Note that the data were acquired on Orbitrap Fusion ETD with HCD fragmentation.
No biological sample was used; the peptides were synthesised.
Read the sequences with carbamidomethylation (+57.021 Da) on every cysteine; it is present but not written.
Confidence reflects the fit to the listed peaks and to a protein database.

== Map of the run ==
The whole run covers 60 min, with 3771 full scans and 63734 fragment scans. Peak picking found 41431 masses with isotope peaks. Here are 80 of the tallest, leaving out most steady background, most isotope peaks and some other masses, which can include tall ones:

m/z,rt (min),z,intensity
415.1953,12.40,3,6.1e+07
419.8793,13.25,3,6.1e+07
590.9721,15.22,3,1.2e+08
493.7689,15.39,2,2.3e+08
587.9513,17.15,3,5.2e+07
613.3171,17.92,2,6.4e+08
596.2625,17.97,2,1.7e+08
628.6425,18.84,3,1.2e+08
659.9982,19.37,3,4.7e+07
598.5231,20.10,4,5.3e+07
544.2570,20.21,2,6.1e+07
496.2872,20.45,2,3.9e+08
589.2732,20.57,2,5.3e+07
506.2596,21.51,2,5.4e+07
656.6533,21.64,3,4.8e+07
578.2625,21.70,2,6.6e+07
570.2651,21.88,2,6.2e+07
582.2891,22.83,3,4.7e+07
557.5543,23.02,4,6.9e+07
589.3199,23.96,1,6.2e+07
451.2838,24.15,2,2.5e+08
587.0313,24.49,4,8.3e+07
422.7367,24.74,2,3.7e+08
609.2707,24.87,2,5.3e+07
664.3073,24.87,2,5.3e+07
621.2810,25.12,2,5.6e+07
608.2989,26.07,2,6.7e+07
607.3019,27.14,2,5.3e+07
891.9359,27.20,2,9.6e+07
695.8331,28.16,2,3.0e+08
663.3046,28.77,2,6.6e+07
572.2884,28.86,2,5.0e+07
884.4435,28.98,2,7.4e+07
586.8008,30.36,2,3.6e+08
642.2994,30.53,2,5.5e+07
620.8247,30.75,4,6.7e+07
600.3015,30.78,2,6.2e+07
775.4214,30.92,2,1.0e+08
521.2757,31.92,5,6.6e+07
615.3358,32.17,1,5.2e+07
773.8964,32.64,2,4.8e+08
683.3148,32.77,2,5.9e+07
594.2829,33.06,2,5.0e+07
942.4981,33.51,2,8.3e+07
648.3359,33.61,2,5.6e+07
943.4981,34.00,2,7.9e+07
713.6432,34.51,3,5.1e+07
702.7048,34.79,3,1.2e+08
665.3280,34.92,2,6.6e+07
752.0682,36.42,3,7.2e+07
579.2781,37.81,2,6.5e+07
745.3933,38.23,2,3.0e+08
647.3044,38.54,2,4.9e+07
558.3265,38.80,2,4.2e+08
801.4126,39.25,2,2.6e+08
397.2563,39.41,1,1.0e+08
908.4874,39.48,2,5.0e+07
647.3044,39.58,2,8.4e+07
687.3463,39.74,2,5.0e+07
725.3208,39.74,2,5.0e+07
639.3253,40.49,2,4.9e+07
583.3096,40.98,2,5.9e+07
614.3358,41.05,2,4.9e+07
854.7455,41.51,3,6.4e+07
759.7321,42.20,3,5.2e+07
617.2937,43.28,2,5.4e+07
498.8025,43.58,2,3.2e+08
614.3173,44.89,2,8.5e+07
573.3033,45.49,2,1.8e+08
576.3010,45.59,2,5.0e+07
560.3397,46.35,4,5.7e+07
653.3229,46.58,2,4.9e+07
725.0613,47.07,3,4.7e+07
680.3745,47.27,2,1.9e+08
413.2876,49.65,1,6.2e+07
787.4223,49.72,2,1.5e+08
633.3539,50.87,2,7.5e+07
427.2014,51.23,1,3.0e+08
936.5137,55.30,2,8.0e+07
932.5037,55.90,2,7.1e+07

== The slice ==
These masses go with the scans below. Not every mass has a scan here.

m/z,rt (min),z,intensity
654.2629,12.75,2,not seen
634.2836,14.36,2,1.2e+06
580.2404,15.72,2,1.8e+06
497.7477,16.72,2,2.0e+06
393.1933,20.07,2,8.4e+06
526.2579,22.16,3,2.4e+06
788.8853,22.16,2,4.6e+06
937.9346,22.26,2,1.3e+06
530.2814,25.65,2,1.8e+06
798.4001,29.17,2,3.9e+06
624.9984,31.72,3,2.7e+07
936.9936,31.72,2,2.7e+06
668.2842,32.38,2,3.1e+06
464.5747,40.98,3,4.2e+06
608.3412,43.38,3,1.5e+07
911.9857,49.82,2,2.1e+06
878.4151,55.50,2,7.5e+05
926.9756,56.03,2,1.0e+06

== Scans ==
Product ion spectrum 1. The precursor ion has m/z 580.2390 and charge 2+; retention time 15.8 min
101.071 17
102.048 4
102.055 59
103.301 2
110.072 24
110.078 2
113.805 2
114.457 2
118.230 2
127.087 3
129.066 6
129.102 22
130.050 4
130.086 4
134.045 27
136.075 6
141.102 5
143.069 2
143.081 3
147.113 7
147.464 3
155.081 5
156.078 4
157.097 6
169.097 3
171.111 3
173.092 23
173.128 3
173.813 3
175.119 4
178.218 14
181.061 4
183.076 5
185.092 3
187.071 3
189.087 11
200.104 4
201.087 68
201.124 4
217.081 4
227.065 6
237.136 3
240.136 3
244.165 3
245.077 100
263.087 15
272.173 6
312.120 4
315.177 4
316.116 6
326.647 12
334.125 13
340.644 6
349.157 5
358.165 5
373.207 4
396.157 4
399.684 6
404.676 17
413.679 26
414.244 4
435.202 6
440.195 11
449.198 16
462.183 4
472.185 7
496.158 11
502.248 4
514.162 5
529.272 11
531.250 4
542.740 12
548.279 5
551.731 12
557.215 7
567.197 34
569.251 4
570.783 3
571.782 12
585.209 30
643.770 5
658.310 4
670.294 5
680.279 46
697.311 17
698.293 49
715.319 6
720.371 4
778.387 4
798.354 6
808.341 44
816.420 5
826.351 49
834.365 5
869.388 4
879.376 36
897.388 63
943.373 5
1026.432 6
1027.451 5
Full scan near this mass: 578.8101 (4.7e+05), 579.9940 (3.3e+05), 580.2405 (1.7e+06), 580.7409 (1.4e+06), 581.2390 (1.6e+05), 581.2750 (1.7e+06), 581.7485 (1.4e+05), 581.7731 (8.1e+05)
Annotation:
m/z 134.045: y1 +D
m/z 263.087: y2 +E
m/z 334.125: y3 +A
m/z 462.183: y4 +Q
m/z 585.209: b5
m/z 698.293: b6 +L
m/z 826.351: b7 +Q
m/z 413.679: b7^2+
m/z 897.388: b8 +A
m/z 449.198: b8^2+
m/z 1026.432: b9 +E
m/z 245.077: y2-18
m/z 316.116: y3-18
m/z 496.158: b4-18
m/z 567.197: b5-18
m/z 680.279: b6-18
m/z 340.644: b6-18^2+
m/z 808.341: b7-18
m/z 404.676: b7-18^2+
m/z 879.376: b8-18
m/z 440.195: b8-18^2+
m/z 102.055: a1
m/z 557.215: a5
m/z 670.294: a6
m/z 798.354: a7
m/z 869.388: a8
m/z 173.092: int(AE-28)
m/z 183.076: int(AE-18)
m/z 200.104: int(QA)
m/z 201.087: int(AE)
m/z 101.071: imm(Q)
m/z 110.072: imm(H)
m/z 1027.451: b9 isotope
Peptide call: ECSHALQAED
Conf.: very strong

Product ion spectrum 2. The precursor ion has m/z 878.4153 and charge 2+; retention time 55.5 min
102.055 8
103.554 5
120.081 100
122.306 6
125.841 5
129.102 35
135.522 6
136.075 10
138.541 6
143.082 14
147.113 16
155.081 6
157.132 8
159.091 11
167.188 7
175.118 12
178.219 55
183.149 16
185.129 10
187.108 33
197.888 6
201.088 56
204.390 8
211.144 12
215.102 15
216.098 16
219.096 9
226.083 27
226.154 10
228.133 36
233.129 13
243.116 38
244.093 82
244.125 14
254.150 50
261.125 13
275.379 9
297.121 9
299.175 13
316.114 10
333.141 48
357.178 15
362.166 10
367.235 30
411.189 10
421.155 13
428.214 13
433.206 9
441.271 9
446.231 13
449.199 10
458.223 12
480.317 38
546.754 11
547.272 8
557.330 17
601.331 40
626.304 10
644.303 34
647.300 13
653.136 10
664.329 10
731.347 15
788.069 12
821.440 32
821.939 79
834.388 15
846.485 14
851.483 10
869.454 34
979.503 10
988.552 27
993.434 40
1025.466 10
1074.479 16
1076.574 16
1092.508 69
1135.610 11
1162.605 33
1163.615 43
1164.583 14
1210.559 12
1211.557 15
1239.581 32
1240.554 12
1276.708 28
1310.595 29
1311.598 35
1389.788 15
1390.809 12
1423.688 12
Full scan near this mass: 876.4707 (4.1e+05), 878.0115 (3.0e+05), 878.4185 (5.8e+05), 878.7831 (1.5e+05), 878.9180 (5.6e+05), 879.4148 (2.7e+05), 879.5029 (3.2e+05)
Annotation:
m/z 219.096: y2 +EA
m/z 333.141: y3 +N
m/z 446.231: y4 +L
m/z 664.329: y6 +FA
m/z 215.102: b2 +DV
m/z 458.223: b4 +DK
m/z 644.303: b5 +W
m/z 731.347: b6 +S
m/z 993.434: b8 +FD
m/z 1092.508: b9 +V
m/z 546.754: b9^2+
m/z 1239.581: b10 +F
m/z 1310.595: b11 +A
m/z 1423.688: b12 +L
m/z 201.088: y2-18
m/z 316.114: y3-17
m/z 428.214: y4-18
m/z 647.300: y6-17
m/z 626.304: b5-18
m/z 1074.479: b9-18
m/z 187.108: a2
m/z 1211.557: a10
m/z 299.175: int(ALN)
m/z 357.178: int(LNE)
m/z 362.166: int(FDV)
m/z 433.206: int(DVFA)
m/z 449.199: int(SFDV)
m/z 102.055: imm(E)
m/z 120.081: imm(F)
m/z 159.091: imm(W)
m/z 1311.598: b11 isotope
Peptide call: DVDKWSFDVFALNEA
Conf.: very strong

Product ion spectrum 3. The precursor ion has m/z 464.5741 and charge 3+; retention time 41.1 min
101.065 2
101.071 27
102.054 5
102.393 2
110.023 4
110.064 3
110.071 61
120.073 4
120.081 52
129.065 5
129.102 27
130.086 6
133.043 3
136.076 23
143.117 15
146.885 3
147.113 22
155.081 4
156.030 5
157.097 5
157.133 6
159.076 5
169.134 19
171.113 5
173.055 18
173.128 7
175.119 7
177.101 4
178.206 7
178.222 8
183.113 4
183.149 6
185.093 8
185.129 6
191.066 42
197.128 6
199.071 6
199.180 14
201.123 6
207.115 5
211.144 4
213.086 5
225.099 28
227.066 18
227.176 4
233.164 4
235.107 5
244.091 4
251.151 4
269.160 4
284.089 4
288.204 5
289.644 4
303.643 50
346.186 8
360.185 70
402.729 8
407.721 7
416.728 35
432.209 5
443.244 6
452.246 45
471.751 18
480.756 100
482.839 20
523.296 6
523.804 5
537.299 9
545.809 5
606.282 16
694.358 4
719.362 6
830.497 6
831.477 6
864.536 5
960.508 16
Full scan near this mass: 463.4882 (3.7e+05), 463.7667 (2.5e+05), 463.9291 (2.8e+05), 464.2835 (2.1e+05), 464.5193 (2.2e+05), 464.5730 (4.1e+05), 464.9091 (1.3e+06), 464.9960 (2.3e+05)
Annotation:
m/z 191.066: y2 +DG
m/z 432.209: y4 +LQ
m/z 225.099: b2 +HS
m/z 606.282: b5 +PFH
m/z 303.643: b5^2+
m/z 719.362: b6 +L
m/z 360.185: b6^2+
m/z 416.728: b7^2+ +L
m/z 452.246: b8^2+ +A
m/z 960.508: b9 +G
m/z 480.756: b9^2+
m/z 537.299: b10^2+ +L
m/z 173.055: y2-18
m/z 407.721: b7-18^2+
m/z 443.244: b8-18^2+
m/z 471.751: b9-18^2+
m/z 129.065: int(AG)
m/z 143.117: int(GL-28)
m/z 157.097: int(SP-28)
m/z 157.133: int(LA-28)
m/z 171.113: int(GL)
m/z 185.093: int(SP)
m/z 185.129: int(LA)
m/z 199.180: int(LL-28)
m/z 227.176: int(LL)
m/z 244.091: int(QD)
m/z 251.151: int(HL)
m/z 101.071: imm(Q)
m/z 110.071: imm(H)
m/z 120.081: imm(F)
Peptide call: HSPFHLLAGLQDG
Conf.: very strong

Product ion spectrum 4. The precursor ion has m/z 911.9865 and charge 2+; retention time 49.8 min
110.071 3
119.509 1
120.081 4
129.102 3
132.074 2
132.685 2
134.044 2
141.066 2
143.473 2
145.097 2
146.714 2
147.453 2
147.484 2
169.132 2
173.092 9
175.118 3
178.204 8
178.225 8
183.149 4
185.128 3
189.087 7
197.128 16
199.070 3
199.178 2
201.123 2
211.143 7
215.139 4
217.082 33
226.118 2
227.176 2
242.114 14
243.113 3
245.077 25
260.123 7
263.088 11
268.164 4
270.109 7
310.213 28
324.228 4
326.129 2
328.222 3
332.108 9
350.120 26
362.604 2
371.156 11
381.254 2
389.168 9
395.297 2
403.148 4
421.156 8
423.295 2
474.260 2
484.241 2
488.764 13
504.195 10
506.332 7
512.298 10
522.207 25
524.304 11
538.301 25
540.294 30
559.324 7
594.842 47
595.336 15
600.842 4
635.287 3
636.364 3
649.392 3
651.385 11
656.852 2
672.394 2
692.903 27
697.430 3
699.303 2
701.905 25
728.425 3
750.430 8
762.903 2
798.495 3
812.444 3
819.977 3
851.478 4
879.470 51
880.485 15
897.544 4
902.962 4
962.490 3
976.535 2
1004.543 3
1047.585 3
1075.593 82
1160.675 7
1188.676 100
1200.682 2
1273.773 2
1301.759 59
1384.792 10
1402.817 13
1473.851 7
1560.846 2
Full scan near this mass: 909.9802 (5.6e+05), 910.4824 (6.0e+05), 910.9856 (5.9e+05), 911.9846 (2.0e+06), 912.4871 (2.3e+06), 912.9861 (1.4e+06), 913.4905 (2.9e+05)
Annotation:
m/z 134.044: y1 +D
m/z 263.088: y2 +E
m/z 350.120: y3 +S
m/z 421.156: y4 +A
m/z 522.207: y5 +T
m/z 635.287: y6 +I
m/z 185.128: b2 +AL
m/z 540.294: b5 +AFH
m/z 750.430: b7 +PI
m/z 879.470: b8 +E
m/z 976.535: b9 +P
m/z 488.764: b9^2+
m/z 1075.593: b10 +V
m/z 538.301: b10^2+
m/z 1188.676: b11 +L
m/z 594.842: b11^2+
m/z 1301.759: b12 +I
m/z 651.385: b12^2+
m/z 1402.817: b13 +T
m/z 701.905: b13^2+
m/z 1473.851: b14 +A
m/z 245.077: y2-18
m/z 332.108: y3-18
m/z 403.148: y4-18
m/z 504.195: y5-18
m/z 1384.792: b13-18
m/z 692.903: b13-18^2+
m/z 728.425: b14-18^2+
m/z 512.298: a5
m/z 851.478: a8
m/z 1047.585: a10
m/z 1160.675: a11
m/z 1273.773: a12
m/z 145.097: int(TA-28)
m/z 169.132: int(PV-28)
m/z 173.092: int(TA)
m/z 183.149: int(PI-28)
m/z 189.087: int(SE-28)
m/z 197.128: int(PV)
m/z 199.070: int(SE-18)
m/z 199.178: int(LI-28)
m/z 211.143: int(PI)
m/z 215.139: int(IT)
m/z 217.082: int(SE)
m/z 227.176: int(LI)
m/z 242.114: int(TAS-18)
m/z 260.123: int(TAS)
m/z 310.213: int(PVL)
m/z 328.222: int(LIT)
m/z 389.168: int(TASE)
m/z 423.295: int(PVLI)
m/z 649.392: int(PIEPVL)
m/z 110.071: imm(H)
m/z 120.081: imm(F)
m/z 243.113: int(TAS-18) isotope
m/z 595.336: b11^2+ isotope
m/z 880.485: b8 isotope
Peptide call: ALAFHPIEPVLITASED
Conf.: very strong

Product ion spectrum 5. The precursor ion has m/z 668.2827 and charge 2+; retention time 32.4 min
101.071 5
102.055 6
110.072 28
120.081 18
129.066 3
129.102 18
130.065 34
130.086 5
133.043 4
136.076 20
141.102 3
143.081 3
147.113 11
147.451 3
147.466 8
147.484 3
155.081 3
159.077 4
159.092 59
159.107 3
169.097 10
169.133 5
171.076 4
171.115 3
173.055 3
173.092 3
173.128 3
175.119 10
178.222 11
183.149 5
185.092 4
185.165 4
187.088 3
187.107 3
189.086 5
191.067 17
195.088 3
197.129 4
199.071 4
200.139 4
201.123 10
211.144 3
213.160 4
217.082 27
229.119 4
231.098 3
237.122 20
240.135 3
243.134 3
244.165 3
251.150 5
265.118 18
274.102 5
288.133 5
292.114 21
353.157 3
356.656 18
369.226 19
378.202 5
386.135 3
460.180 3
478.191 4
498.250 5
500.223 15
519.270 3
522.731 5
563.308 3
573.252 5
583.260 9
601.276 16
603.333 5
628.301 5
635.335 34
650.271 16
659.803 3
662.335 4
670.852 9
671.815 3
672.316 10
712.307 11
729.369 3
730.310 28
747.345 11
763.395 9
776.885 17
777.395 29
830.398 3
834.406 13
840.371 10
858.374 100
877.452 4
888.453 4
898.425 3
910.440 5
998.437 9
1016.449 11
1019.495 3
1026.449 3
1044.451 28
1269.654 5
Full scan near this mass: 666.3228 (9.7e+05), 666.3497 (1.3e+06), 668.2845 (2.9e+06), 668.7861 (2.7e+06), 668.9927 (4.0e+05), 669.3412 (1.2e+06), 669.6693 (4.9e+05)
Annotation:
m/z 191.067: y2 +DG
m/z 292.114: y3 +T
m/z 478.191: y4 +W
m/z 195.088: b2 +HG
m/z 353.157: b4 +AS
m/z 500.223: b5 +F
m/z 601.276: b6 +T
m/z 730.310: b7 +E
m/z 858.374: b8 +Q
m/z 1044.451: b9 +W
m/z 522.731: b9^2+
m/z 573.252: b10^2+ +T
m/z 173.055: y2-18
m/z 274.102: y3-18
m/z 460.180: y4-18
m/z 583.260: b6-18
m/z 712.307: b7-18
m/z 356.656: b7-18^2+
m/z 840.371: b8-18
m/z 1026.449: b9-18
m/z 1016.449: a9
m/z 129.066: int(GA)
m/z 159.077: int(AS)
m/z 189.086: int(TD-28)
m/z 199.071: int(TD-18)
m/z 217.082: int(TD)
m/z 231.098: int(TE)
m/z 288.133: int(WT)
m/z 101.071: imm(Q)
m/z 102.055: imm(E)
m/z 110.072: imm(H)
m/z 120.081: imm(F)
m/z 159.092: imm(W)
Peptide call: HGASFTEQWTDG
Conf.: very strong

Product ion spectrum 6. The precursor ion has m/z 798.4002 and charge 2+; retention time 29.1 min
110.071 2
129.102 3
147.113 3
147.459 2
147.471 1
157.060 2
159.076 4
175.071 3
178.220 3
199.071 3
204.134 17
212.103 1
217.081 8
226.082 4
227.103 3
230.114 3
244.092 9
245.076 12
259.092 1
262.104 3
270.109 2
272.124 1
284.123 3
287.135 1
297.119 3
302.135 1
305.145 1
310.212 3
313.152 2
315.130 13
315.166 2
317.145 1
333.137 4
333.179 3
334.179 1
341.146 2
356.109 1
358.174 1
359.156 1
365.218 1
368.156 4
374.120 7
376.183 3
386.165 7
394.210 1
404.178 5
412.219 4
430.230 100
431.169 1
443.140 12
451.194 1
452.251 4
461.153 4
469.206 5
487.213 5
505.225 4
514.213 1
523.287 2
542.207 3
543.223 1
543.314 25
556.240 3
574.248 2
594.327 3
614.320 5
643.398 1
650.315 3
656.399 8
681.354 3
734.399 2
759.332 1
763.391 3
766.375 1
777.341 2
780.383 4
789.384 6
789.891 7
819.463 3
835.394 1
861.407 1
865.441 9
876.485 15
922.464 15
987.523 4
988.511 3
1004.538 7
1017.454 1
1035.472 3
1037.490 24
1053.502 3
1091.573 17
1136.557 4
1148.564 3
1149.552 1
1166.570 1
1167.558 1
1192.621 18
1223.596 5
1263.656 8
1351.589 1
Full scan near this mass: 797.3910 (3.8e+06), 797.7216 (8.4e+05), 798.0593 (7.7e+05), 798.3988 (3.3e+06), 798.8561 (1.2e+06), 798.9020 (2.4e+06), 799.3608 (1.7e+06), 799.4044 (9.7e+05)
Annotation:
m/z 147.113: y1 +K
m/z 204.134: y2 +G
m/z 333.179: y3 +E
m/z 430.230: y4 +P
m/z 543.314: y5 +L
m/z 656.399: y6 +I
m/z 819.463: y7 +Y
m/z 876.485: y8 +G
m/z 1004.538: y9 +Q
m/z 1091.573: y10 +S
m/z 1192.621: y11 +T
m/z 175.071: b2 +SS
m/z 262.104: b3 +S
m/z 333.137: b4 +A
m/z 404.178: b5 +A
m/z 505.225: b6 +T
m/z 777.341: b9 +SQG
m/z 1166.570: b12 +YIL
m/z 129.102: y1-18
m/z 315.166: y3-18
m/z 412.219: y4-18
m/z 987.523: y9-17
m/z 157.060: b2-18
m/z 244.092: b3-18
m/z 315.130: b4-18
m/z 386.165: b5-18
m/z 487.213: b6-18
m/z 574.248: b7-18
m/z 759.332: b9-18
m/z 1035.472: b11-18
m/z 1148.564: b12-18
m/z 1149.552: b12-17
m/z 305.145: a4
m/z 376.183: a5
m/z 789.891: p-17^2+
m/z 159.076: int(SA)
m/z 212.103: int(SAA-18)
m/z 227.103: int(PE)
m/z 230.114: int(SAA)
m/z 284.123: int(PEG)
m/z 317.145: int(TSQ)
m/z 334.179: int(GYI)
m/z 988.511: y9-17 isotope
m/z 1167.558: b12 isotope
Peptide call: SSSAATSQGYILPEGK
Conf.: very strong

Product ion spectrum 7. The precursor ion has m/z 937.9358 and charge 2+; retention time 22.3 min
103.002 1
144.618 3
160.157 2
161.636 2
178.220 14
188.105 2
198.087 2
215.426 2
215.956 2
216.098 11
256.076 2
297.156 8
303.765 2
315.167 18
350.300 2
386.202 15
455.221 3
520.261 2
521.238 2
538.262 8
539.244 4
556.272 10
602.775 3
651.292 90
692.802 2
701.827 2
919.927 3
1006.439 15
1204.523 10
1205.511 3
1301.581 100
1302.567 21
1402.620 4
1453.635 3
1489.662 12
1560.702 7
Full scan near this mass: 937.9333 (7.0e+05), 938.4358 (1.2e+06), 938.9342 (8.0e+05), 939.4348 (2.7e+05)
Annotation:
m/z 1006.439: y9
m/z 1204.523: y11 +PT
m/z 602.775: y11^2+
m/z 1301.581: y12 +P
m/z 651.292: y12^2+
m/z 1402.620: y13 +T
m/z 701.827: y13^2+
m/z 1489.662: y14 +S
m/z 1560.702: y15 +A
m/z 216.098: b2 +NT
m/z 315.167: b3 +V
m/z 386.202: b4 +A
m/z 692.802: y13-18^2+
m/z 198.087: b2-18
m/z 297.156: b3-18
m/z 455.221: b5-18
m/z 556.272: b6-18
m/z 1453.635: b14-18
m/z 188.105: a2
m/z 1205.511: y11 isotope
m/z 1302.567: y12 isotope
Peptide call: NTVASTPPTPTCEDAASR
Conf.: strong

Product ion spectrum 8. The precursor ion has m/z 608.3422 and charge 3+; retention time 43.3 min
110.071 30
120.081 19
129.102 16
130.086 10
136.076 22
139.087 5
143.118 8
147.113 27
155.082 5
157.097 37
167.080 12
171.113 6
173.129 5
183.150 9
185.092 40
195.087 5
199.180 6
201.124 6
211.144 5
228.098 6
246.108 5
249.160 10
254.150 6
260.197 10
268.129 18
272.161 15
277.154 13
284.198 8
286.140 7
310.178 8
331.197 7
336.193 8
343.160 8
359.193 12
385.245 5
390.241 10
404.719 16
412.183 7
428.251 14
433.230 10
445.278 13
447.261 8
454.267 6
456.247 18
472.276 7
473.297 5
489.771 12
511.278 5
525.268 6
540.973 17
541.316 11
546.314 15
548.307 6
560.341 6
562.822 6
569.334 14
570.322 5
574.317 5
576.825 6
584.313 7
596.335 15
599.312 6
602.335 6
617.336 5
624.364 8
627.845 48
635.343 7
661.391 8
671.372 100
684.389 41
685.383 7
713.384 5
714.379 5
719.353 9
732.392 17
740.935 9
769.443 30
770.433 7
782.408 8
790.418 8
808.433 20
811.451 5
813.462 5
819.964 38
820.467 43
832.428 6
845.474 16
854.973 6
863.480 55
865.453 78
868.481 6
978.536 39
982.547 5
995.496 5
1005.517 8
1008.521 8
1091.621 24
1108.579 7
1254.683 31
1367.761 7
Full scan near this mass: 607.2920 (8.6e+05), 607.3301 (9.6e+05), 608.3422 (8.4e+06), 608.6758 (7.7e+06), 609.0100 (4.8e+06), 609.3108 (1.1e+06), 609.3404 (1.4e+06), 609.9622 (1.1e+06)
Annotation:
m/z 147.113: y1 +K
m/z 260.197: y2 +I
m/z 445.278: y4 +GQ
m/z 574.317: y5 +E
m/z 671.372: y6 +P
m/z 336.193: y6^2+
m/z 808.433: y7 +H
m/z 404.719: y7^2+
m/z 865.453: y8 +G
m/z 433.230: y8^2+
m/z 978.536: y9 +I
m/z 489.771: y9^2+
m/z 1091.621: y10 +L
m/z 546.314: y10^2+
m/z 1254.683: y11 +Y
m/z 627.845: y11^2+
m/z 1367.761: y12 +I
m/z 684.389: y12^2+
m/z 740.935: y13^2+ +L
m/z 769.443: y14^2+ +G
m/z 819.964: y15^2+ +T
m/z 863.480: y16^2+ +S
m/z 185.092: b2 +PS
m/z 286.140: b3 +T
m/z 343.160: b4 +G
m/z 456.247: b5 +L
m/z 569.334: b6 +I
m/z 732.392: b7 +Y
m/z 845.474: b8 +L
m/z 576.825: b11^2+ +IGH
m/z 782.408: b15^2+
m/z 129.102: y1-18
m/z 130.086: y1-17
m/z 428.251: y4-17
m/z 790.418: y7-18
m/z 811.451: y15-17^2+
m/z 854.973: y16-17^2+
m/z 167.080: b2-18
m/z 268.129: b3-18
m/z 714.379: b7-18
m/z 157.097: a2
m/z 602.335: p-18^3+
m/z 143.118: int(GL-28)
m/z 171.113: int(GL)
m/z 195.087: int(GH)
m/z 228.098: int(STG-18)
m/z 246.108: int(STG)
m/z 249.160: int(IY-28)
m/z 254.150: int(TGL-18)
m/z 272.161: int(TGL)
m/z 277.154: int(IY)
m/z 284.198: int(GLI)
m/z 359.193: int(STGL)
m/z 385.245: int(TGLI)
m/z 390.241: int(LIY)
m/z 412.183: int(PEGQ)
m/z 447.261: int(GLIY)
m/z 525.268: int(PEGQI)
m/z 110.071: imm(H)
m/z 136.076: imm(Y)
m/z 820.467: y15^2+ isotope
Peptide call: PSTGLIYLIGHPEGQIK
Conf.: very strong

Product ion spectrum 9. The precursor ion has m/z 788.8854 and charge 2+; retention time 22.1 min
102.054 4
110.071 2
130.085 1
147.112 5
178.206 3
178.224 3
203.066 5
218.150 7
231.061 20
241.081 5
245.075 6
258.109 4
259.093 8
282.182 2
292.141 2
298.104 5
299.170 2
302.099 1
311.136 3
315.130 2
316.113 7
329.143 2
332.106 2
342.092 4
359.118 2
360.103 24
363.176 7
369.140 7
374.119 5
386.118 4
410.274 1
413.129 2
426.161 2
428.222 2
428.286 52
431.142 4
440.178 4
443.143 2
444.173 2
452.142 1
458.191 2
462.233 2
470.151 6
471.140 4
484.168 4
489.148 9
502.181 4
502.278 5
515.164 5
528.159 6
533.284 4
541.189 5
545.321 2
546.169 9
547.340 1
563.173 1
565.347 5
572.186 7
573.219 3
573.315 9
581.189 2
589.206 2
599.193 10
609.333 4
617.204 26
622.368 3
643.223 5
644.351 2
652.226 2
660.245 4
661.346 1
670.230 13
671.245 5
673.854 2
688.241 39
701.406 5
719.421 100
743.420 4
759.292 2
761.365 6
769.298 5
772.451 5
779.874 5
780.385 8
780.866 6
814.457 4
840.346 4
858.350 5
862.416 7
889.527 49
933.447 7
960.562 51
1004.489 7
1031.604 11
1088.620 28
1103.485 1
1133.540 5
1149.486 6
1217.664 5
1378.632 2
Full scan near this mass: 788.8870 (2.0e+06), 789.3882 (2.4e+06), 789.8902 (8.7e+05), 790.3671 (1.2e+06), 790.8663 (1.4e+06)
Annotation:
m/z 147.112: y1 +K
m/z 218.150: y2 +A
m/z 428.286: y4 +PL
m/z 565.347: y5 +H
m/z 622.368: y6 +G
m/z 719.421: y7 +P
m/z 889.527: y9 +VA
m/z 960.562: y10 +A
m/z 1031.604: y11 +A
m/z 1088.620: y12 +G
m/z 1217.664: y13 +E
m/z 609.333: y13^2+
m/z 673.854: y14^2+ +E
m/z 231.061: b2 +DD
m/z 360.103: b3 +E
m/z 489.148: b4 +E
m/z 546.169: b5 +G
m/z 617.204: b6 +A
m/z 688.241: b7 +A
m/z 858.350: b9 +VA
m/z 1149.486: b12 +PGH
m/z 130.085: y1-17
m/z 410.274: y4-18
m/z 342.092: b3-18
m/z 471.140: b4-18
m/z 528.159: b5-18
m/z 599.193: b6-18
m/z 670.230: b7-18
m/z 769.298: b8-18
m/z 840.346: b9-18
m/z 203.066: a2
m/z 332.106: a3
m/z 589.206: a6
m/z 660.245: a7
m/z 779.874: p-18^2+
m/z 241.081: int(EE-18)
m/z 245.075: int(DE)
m/z 258.109: int(EGA)
m/z 259.093: int(EE)
m/z 282.182: int(PLA)
m/z 292.141: int(PGH)
m/z 298.104: int(EEG-18)
m/z 299.170: int(GAAV)
m/z 316.113: int(EEG)
m/z 329.143: int(EGAA)
m/z 363.176: int(APGH)
m/z 374.119: int(DEE)
m/z 431.142: int(DEEG)
m/z 502.278: int(PGHPL)
m/z 573.315: int(PGHPLA)
m/z 102.054: imm(E)
m/z 110.071: imm(H)
m/z 780.385: p-18^2+ isotope
Peptide call: DDEEGAAVAPGHPLAK
Conf.: very strong

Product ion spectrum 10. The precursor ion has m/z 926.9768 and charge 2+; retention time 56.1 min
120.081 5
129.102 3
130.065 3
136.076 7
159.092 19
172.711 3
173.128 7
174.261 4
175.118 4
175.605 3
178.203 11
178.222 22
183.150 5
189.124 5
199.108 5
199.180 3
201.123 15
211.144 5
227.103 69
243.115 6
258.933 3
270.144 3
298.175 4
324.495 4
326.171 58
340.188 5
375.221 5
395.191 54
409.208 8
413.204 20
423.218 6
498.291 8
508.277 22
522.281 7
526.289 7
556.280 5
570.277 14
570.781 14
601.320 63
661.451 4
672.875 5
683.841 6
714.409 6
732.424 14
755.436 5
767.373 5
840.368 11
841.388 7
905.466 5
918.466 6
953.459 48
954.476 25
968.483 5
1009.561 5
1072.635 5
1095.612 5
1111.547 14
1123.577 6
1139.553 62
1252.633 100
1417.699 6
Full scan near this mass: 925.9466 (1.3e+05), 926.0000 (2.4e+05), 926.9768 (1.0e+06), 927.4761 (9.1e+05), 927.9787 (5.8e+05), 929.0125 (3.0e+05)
Annotation:
m/z 189.124: y2 +IG
m/z 375.221: y4 +VS
m/z 601.320: y6 +PE
m/z 714.409: y7 +I
m/z 423.218: b3 +WVH
m/z 522.281: b4 +V
m/z 840.368: b7 +SCA
m/z 953.459: b8 +L
m/z 1139.553: b9 +W
m/z 570.277: b9^2+
m/z 1252.633: b10 +I
m/z 1111.547: a9
m/z 918.466: p-17^2+
m/z 173.128: int(SI-28)
m/z 183.150: int(IP-28)
m/z 199.108: int(PE-28)
m/z 201.123: int(SI)
m/z 211.144: int(IP)
m/z 227.103: int(PE)
m/z 326.171: int(PEV)
m/z 340.188: int(IPE)
m/z 413.204: int(PEVS)
m/z 526.289: int(PEVSI)
m/z 159.092: imm(W)
m/z 570.781: b9^2+ isotope
m/z 954.476: b8 isotope
Peptide call: WVHVSCALWIPEVSIG
Conf.: very strong

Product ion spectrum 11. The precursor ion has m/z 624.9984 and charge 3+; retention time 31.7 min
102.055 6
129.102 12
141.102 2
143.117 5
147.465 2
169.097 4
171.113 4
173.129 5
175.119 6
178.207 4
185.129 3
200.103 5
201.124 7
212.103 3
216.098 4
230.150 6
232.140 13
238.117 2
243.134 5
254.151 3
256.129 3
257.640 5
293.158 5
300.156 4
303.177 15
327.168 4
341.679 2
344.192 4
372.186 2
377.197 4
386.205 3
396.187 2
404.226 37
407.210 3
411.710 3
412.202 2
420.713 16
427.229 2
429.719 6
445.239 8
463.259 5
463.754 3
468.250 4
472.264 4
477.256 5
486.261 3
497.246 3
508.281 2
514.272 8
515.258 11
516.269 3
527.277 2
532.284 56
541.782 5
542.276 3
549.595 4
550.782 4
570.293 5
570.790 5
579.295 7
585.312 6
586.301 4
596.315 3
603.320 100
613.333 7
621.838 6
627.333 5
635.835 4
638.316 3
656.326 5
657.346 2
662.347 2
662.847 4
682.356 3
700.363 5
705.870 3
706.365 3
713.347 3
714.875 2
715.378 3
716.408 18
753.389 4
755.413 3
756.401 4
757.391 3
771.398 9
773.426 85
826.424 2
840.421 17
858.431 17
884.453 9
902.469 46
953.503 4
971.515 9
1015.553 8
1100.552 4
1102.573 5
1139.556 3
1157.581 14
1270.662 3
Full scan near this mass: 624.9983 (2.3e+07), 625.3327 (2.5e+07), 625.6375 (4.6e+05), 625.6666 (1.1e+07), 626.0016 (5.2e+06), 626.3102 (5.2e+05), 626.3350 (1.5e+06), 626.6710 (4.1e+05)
Annotation:
m/z 175.119: y1 +R
m/z 232.140: y2 +G
m/z 303.177: y3 +A
m/z 404.226: y4 +T
m/z 532.284: y5 +Q
m/z 603.320: y6 +A
m/z 716.408: y7 +L
m/z 773.426: y8 +G
m/z 902.469: y9 +E
m/z 1015.553: y10 +L
m/z 508.281: y10^2+
m/z 714.875: y15^2+
m/z 230.150: b2 +TK
m/z 344.192: b3 +N
m/z 445.239: b4 +T
m/z 613.333: b6 +PA
m/z 700.363: b7 +S
m/z 771.398: b8 +A
m/z 386.205: b8^2+
m/z 858.431: b9 +S
m/z 429.719: b9^2+
m/z 971.515: b10 +L
m/z 486.261: b10^2+
m/z 1100.552: b11 +E
m/z 550.782: b11^2+
m/z 1157.581: b12 +G
m/z 579.295: b12^2+
m/z 1270.662: b13 +L
m/z 635.835: b13^2+
m/z 514.272: y5-18
m/z 515.258: y5-17
m/z 257.640: y5-18^2+
m/z 585.312: y6-18
m/z 293.158: y6-18^2+
m/z 755.413: y8-18
m/z 756.401: y8-17
m/z 884.453: y9-18
m/z 657.346: y14-18^2+
m/z 705.870: y15-18^2+
m/z 706.365: y15-17^2+
m/z 327.168: b3-17
m/z 427.229: b4-18
m/z 682.356: b7-18
m/z 341.679: b7-18^2+
m/z 753.389: b8-18
m/z 377.197: b8-18^2+
m/z 840.421: b9-18
m/z 420.713: b9-18^2+
m/z 953.503: b10-18
m/z 477.256: b10-18^2+
m/z 541.782: b11-18^2+
m/z 570.293: b12-18^2+
m/z 662.347: b14-18^2+
m/z 662.847: b14-17^2+
m/z 141.102: int(PA-28)
m/z 143.117: int(GL-28)
m/z 169.097: int(PA)
m/z 171.113: int(GL)
m/z 173.129: int(SL-28)
m/z 185.129: int(LA)
m/z 200.103: int(AQ)
m/z 201.124: int(SL)
m/z 216.098: int(NT)
m/z 238.117: int(PAS-18)
m/z 243.134: int(LE)
m/z 256.129: int(PAS)
m/z 300.156: int(LEG)
m/z 372.186: int(AQTA)
m/z 527.277: int(PASASL)
m/z 102.055: imm(E)
m/z 516.269: y5-17 isotope
m/z 542.276: b11-18^2+ isotope
m/z 570.790: b12-18^2+ isotope
Peptide call: TKNTPASASLEGLAQTAGR
Conf.: very strong

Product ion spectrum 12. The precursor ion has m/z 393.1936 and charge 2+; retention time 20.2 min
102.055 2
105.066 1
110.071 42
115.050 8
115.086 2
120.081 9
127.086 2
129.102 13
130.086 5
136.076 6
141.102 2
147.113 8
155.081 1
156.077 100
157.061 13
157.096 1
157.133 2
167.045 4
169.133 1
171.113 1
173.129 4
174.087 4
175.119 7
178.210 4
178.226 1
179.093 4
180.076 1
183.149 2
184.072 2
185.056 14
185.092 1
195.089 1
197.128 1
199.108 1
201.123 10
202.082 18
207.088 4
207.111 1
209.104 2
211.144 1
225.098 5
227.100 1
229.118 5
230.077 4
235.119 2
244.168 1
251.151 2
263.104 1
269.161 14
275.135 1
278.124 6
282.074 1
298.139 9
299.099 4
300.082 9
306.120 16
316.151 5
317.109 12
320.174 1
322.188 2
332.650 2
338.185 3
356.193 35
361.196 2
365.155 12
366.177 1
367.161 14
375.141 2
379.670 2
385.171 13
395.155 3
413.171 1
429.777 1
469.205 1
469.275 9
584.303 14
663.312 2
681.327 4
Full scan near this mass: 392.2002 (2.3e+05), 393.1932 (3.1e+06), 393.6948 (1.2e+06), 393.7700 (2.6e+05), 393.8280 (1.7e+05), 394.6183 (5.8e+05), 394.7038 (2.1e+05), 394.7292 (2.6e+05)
Annotation:
m/z 156.077: y1 +H
m/z 269.161: y2 +I
m/z 356.193: y3 +S
m/z 469.275: y4 +I
m/z 584.303: y5 +D
m/z 202.082: b2 +SN
m/z 317.109: b3 +D
m/z 251.151: y2-18
m/z 338.185: y3-18
m/z 681.327: y6-17
m/z 184.072: b2-18
m/z 185.056: b2-17
m/z 299.099: b3-18
m/z 300.082: b3-17
m/z 413.171: b4-17
m/z 174.087: a2
m/z 173.129: int(IS-28)
m/z 201.123: int(IS)
m/z 229.118: int(DI)
m/z 230.077: int(ND)
m/z 298.139: int(DIS-18)
m/z 316.151: int(DIS)
m/z 110.071: imm(H)
Peptide call: SNDISIH
Conf.: strong
Other contenders: NSDLSIH - very weak
Different peptides fit this precursor.

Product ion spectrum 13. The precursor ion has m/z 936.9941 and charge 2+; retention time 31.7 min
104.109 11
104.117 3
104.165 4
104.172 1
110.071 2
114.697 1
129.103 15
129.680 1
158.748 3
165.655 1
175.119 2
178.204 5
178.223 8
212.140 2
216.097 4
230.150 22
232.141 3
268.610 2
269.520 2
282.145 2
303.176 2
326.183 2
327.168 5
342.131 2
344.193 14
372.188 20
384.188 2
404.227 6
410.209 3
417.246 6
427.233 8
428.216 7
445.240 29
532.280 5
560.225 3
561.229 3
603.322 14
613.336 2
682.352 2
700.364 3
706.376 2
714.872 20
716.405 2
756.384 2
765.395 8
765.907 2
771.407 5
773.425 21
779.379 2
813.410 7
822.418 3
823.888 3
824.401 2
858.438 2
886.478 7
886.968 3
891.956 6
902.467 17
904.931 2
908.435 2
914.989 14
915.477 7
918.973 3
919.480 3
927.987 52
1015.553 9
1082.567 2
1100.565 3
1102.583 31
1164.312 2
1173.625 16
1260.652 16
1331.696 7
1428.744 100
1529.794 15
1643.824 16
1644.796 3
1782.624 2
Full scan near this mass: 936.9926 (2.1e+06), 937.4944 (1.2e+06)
Same neutral mass as scan 11, in a different charge state and at about the same time. Recurring here: that scan's y4, y5, y6, y7, y8, y9, y10 and y15^2+.
Annotation:
m/z 175.119: y1 +R
m/z 232.141: y2 +G
m/z 303.176: y3 +A
m/z 404.227: y4 +T
m/z 532.280: y5 +Q
m/z 603.322: y6 +A
m/z 716.405: y7 +L
m/z 773.425: y8 +G
m/z 902.467: y9 +E
m/z 1015.553: y10 +L
m/z 1102.583: y11 +S
m/z 1173.625: y12 +A
m/z 1260.652: y13 +S
m/z 1331.696: y14 +A
m/z 1428.744: y15 +P
m/z 714.872: y15^2+
m/z 1529.794: y16 +T
m/z 765.395: y16^2+
m/z 1643.824: y17 +N
m/z 822.418: y17^2+
m/z 886.478: y18^2+ +K
m/z 230.150: b2 +TK
m/z 344.193: b3 +N
m/z 445.240: b4 +T
m/z 613.336: b6 +PA
m/z 700.364: b7 +S
m/z 771.407: b8 +A
m/z 858.438: b9 +S
m/z 1100.565: b11 +LE
m/z 813.410: y17-18^2+
m/z 212.140: b2-18
m/z 326.183: b3-18
m/z 327.168: b3-17
m/z 427.233: b4-18
m/z 428.216: b4-17
m/z 682.352: b7-18
m/z 417.246: a4
m/z 927.987: p-18^2+
m/z 216.097: int(NT)
m/z 372.188: int(AQTA)
m/z 384.188: int(NTPA)
m/z 765.907: y16^2+ isotope
m/z 886.968: y18^2+ isotope
Peptide call: TKNTPASASLEGLAQTAGR
Conf.: very strong

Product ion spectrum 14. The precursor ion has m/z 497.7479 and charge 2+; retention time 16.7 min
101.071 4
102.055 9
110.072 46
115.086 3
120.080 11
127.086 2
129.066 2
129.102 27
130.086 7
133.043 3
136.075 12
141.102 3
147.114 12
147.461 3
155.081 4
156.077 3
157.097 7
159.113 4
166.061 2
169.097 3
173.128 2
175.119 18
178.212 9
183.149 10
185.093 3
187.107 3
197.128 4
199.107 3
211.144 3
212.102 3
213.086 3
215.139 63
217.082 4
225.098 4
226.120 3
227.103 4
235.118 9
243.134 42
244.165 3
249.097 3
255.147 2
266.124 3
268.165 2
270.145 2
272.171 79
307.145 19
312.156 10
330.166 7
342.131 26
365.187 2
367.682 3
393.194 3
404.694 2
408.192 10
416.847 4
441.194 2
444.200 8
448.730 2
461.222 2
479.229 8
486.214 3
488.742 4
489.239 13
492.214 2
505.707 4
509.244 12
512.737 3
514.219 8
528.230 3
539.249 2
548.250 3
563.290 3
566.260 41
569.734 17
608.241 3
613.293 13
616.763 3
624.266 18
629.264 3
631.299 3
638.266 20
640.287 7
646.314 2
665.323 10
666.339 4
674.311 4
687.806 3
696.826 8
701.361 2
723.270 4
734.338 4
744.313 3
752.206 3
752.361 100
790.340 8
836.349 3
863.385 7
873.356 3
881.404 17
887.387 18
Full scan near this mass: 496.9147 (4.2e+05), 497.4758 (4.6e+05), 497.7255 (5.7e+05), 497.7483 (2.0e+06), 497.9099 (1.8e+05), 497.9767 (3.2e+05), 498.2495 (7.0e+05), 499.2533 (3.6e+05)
Annotation:
m/z 147.114: y1 +K
m/z 307.145: y2 +C
m/z 408.192: y3 +T
m/z 479.229: y4 +A
m/z 566.260: y5 +S
m/z 665.323: y6 +V
m/z 752.361: y7 +S
m/z 881.404: y8 +E
m/z 243.134: b2 +LE
m/z 330.166: b3 +S
m/z 129.102: y1-18
m/z 130.086: y1-17
m/z 461.222: y4-18
m/z 548.250: y5-18
m/z 367.682: y7-18^2+
m/z 863.385: y8-18
m/z 312.156: b3-18
m/z 215.139: a2
m/z 488.742: p-18^2+
m/z 489.239: p-17^2+
m/z 159.113: int(SV-28)
m/z 169.097: int(SV-18)
m/z 187.107: int(SV)
m/z 217.082: int(ES)
m/z 102.055: imm(E)
m/z 133.043: imm(C(cam))
Peptide call: LESVSATCK
Conf.: very strong

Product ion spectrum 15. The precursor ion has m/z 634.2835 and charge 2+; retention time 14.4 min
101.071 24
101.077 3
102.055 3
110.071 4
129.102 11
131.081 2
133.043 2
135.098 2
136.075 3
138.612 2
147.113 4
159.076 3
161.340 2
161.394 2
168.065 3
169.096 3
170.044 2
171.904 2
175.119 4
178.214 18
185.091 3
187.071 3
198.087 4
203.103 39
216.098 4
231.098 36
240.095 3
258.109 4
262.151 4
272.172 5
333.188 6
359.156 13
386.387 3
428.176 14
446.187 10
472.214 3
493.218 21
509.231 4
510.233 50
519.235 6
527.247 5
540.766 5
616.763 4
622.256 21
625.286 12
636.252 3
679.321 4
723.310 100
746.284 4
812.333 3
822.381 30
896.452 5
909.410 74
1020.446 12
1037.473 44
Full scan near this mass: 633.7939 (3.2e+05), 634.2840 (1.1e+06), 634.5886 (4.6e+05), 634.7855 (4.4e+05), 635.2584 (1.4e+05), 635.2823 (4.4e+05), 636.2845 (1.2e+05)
Annotation:
m/z 175.119: y1 +R
m/z 262.151: y2 +S
m/z 333.188: y3 +A
m/z 493.218: y4 +C
m/z 622.256: y5 +E
m/z 723.310: y6 +T
m/z 822.381: y7 +V
m/z 909.410: y8 +S
m/z 1037.473: y9 +Q
m/z 519.235: y9^2+
m/z 231.098: b2 +TE
m/z 359.156: b3 +Q
m/z 446.187: b4 +S
m/z 1020.446: y9-17
m/z 510.233: y9-18^2+
m/z 428.176: b4-18
m/z 527.247: b5-18
m/z 203.103: a2
m/z 131.081: int(AS-28)
m/z 159.076: int(AS)
m/z 198.087: int(QS-18)
m/z 216.098: int(QS)
m/z 240.095: int(EQ-18)
m/z 258.109: int(EQ)
m/z 101.071: imm(Q)
m/z 102.055: imm(E)
m/z 133.043: imm(C(cam))
Peptide call: TEQSVTECASR
Conf.: very strong

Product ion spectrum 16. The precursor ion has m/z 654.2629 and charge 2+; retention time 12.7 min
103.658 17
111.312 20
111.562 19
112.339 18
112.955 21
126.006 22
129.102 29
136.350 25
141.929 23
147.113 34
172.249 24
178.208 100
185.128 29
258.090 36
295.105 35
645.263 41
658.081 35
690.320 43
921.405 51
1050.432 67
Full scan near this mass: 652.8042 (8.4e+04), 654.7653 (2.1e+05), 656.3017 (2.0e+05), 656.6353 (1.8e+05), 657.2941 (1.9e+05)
Annotation:
m/z 921.405: y8
m/z 1050.432: y9 +E
m/z 645.263: p-18^2+
Peptide call: DAAEAEAWMGEQ
Conf.: weak
Other contenders: CPESGEHYEVT - very weak
Different peptides fit this precursor.

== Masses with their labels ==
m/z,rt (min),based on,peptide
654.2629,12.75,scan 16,DAAEAEAWMGEQ (uncertain)
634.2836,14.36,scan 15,TEQSVTECASR
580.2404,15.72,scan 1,ECSHALQAED
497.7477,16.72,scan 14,LESVSATCK
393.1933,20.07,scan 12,SNDISIH
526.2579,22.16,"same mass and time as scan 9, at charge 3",DDEEGAAVAPGHPLAK
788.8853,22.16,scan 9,DDEEGAAVAPGHPLAK
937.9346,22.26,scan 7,NTVASTPPTPTCEDAASR
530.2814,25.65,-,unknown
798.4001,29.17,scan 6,SSSAATSQGYILPEGK
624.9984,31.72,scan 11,TKNTPASASLEGLAQTAGR
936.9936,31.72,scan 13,TKNTPASASLEGLAQTAGR
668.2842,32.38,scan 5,HGASFTEQWTDG
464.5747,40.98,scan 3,HSPFHLLAGLQDG
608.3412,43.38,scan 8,PSTGLIYLIGHPEGQIK
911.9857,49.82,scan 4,ALAFHPIEPVLITASED
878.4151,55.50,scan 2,DVDKWSFDVFALNEA
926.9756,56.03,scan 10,WVHVSCALWIPEVSIG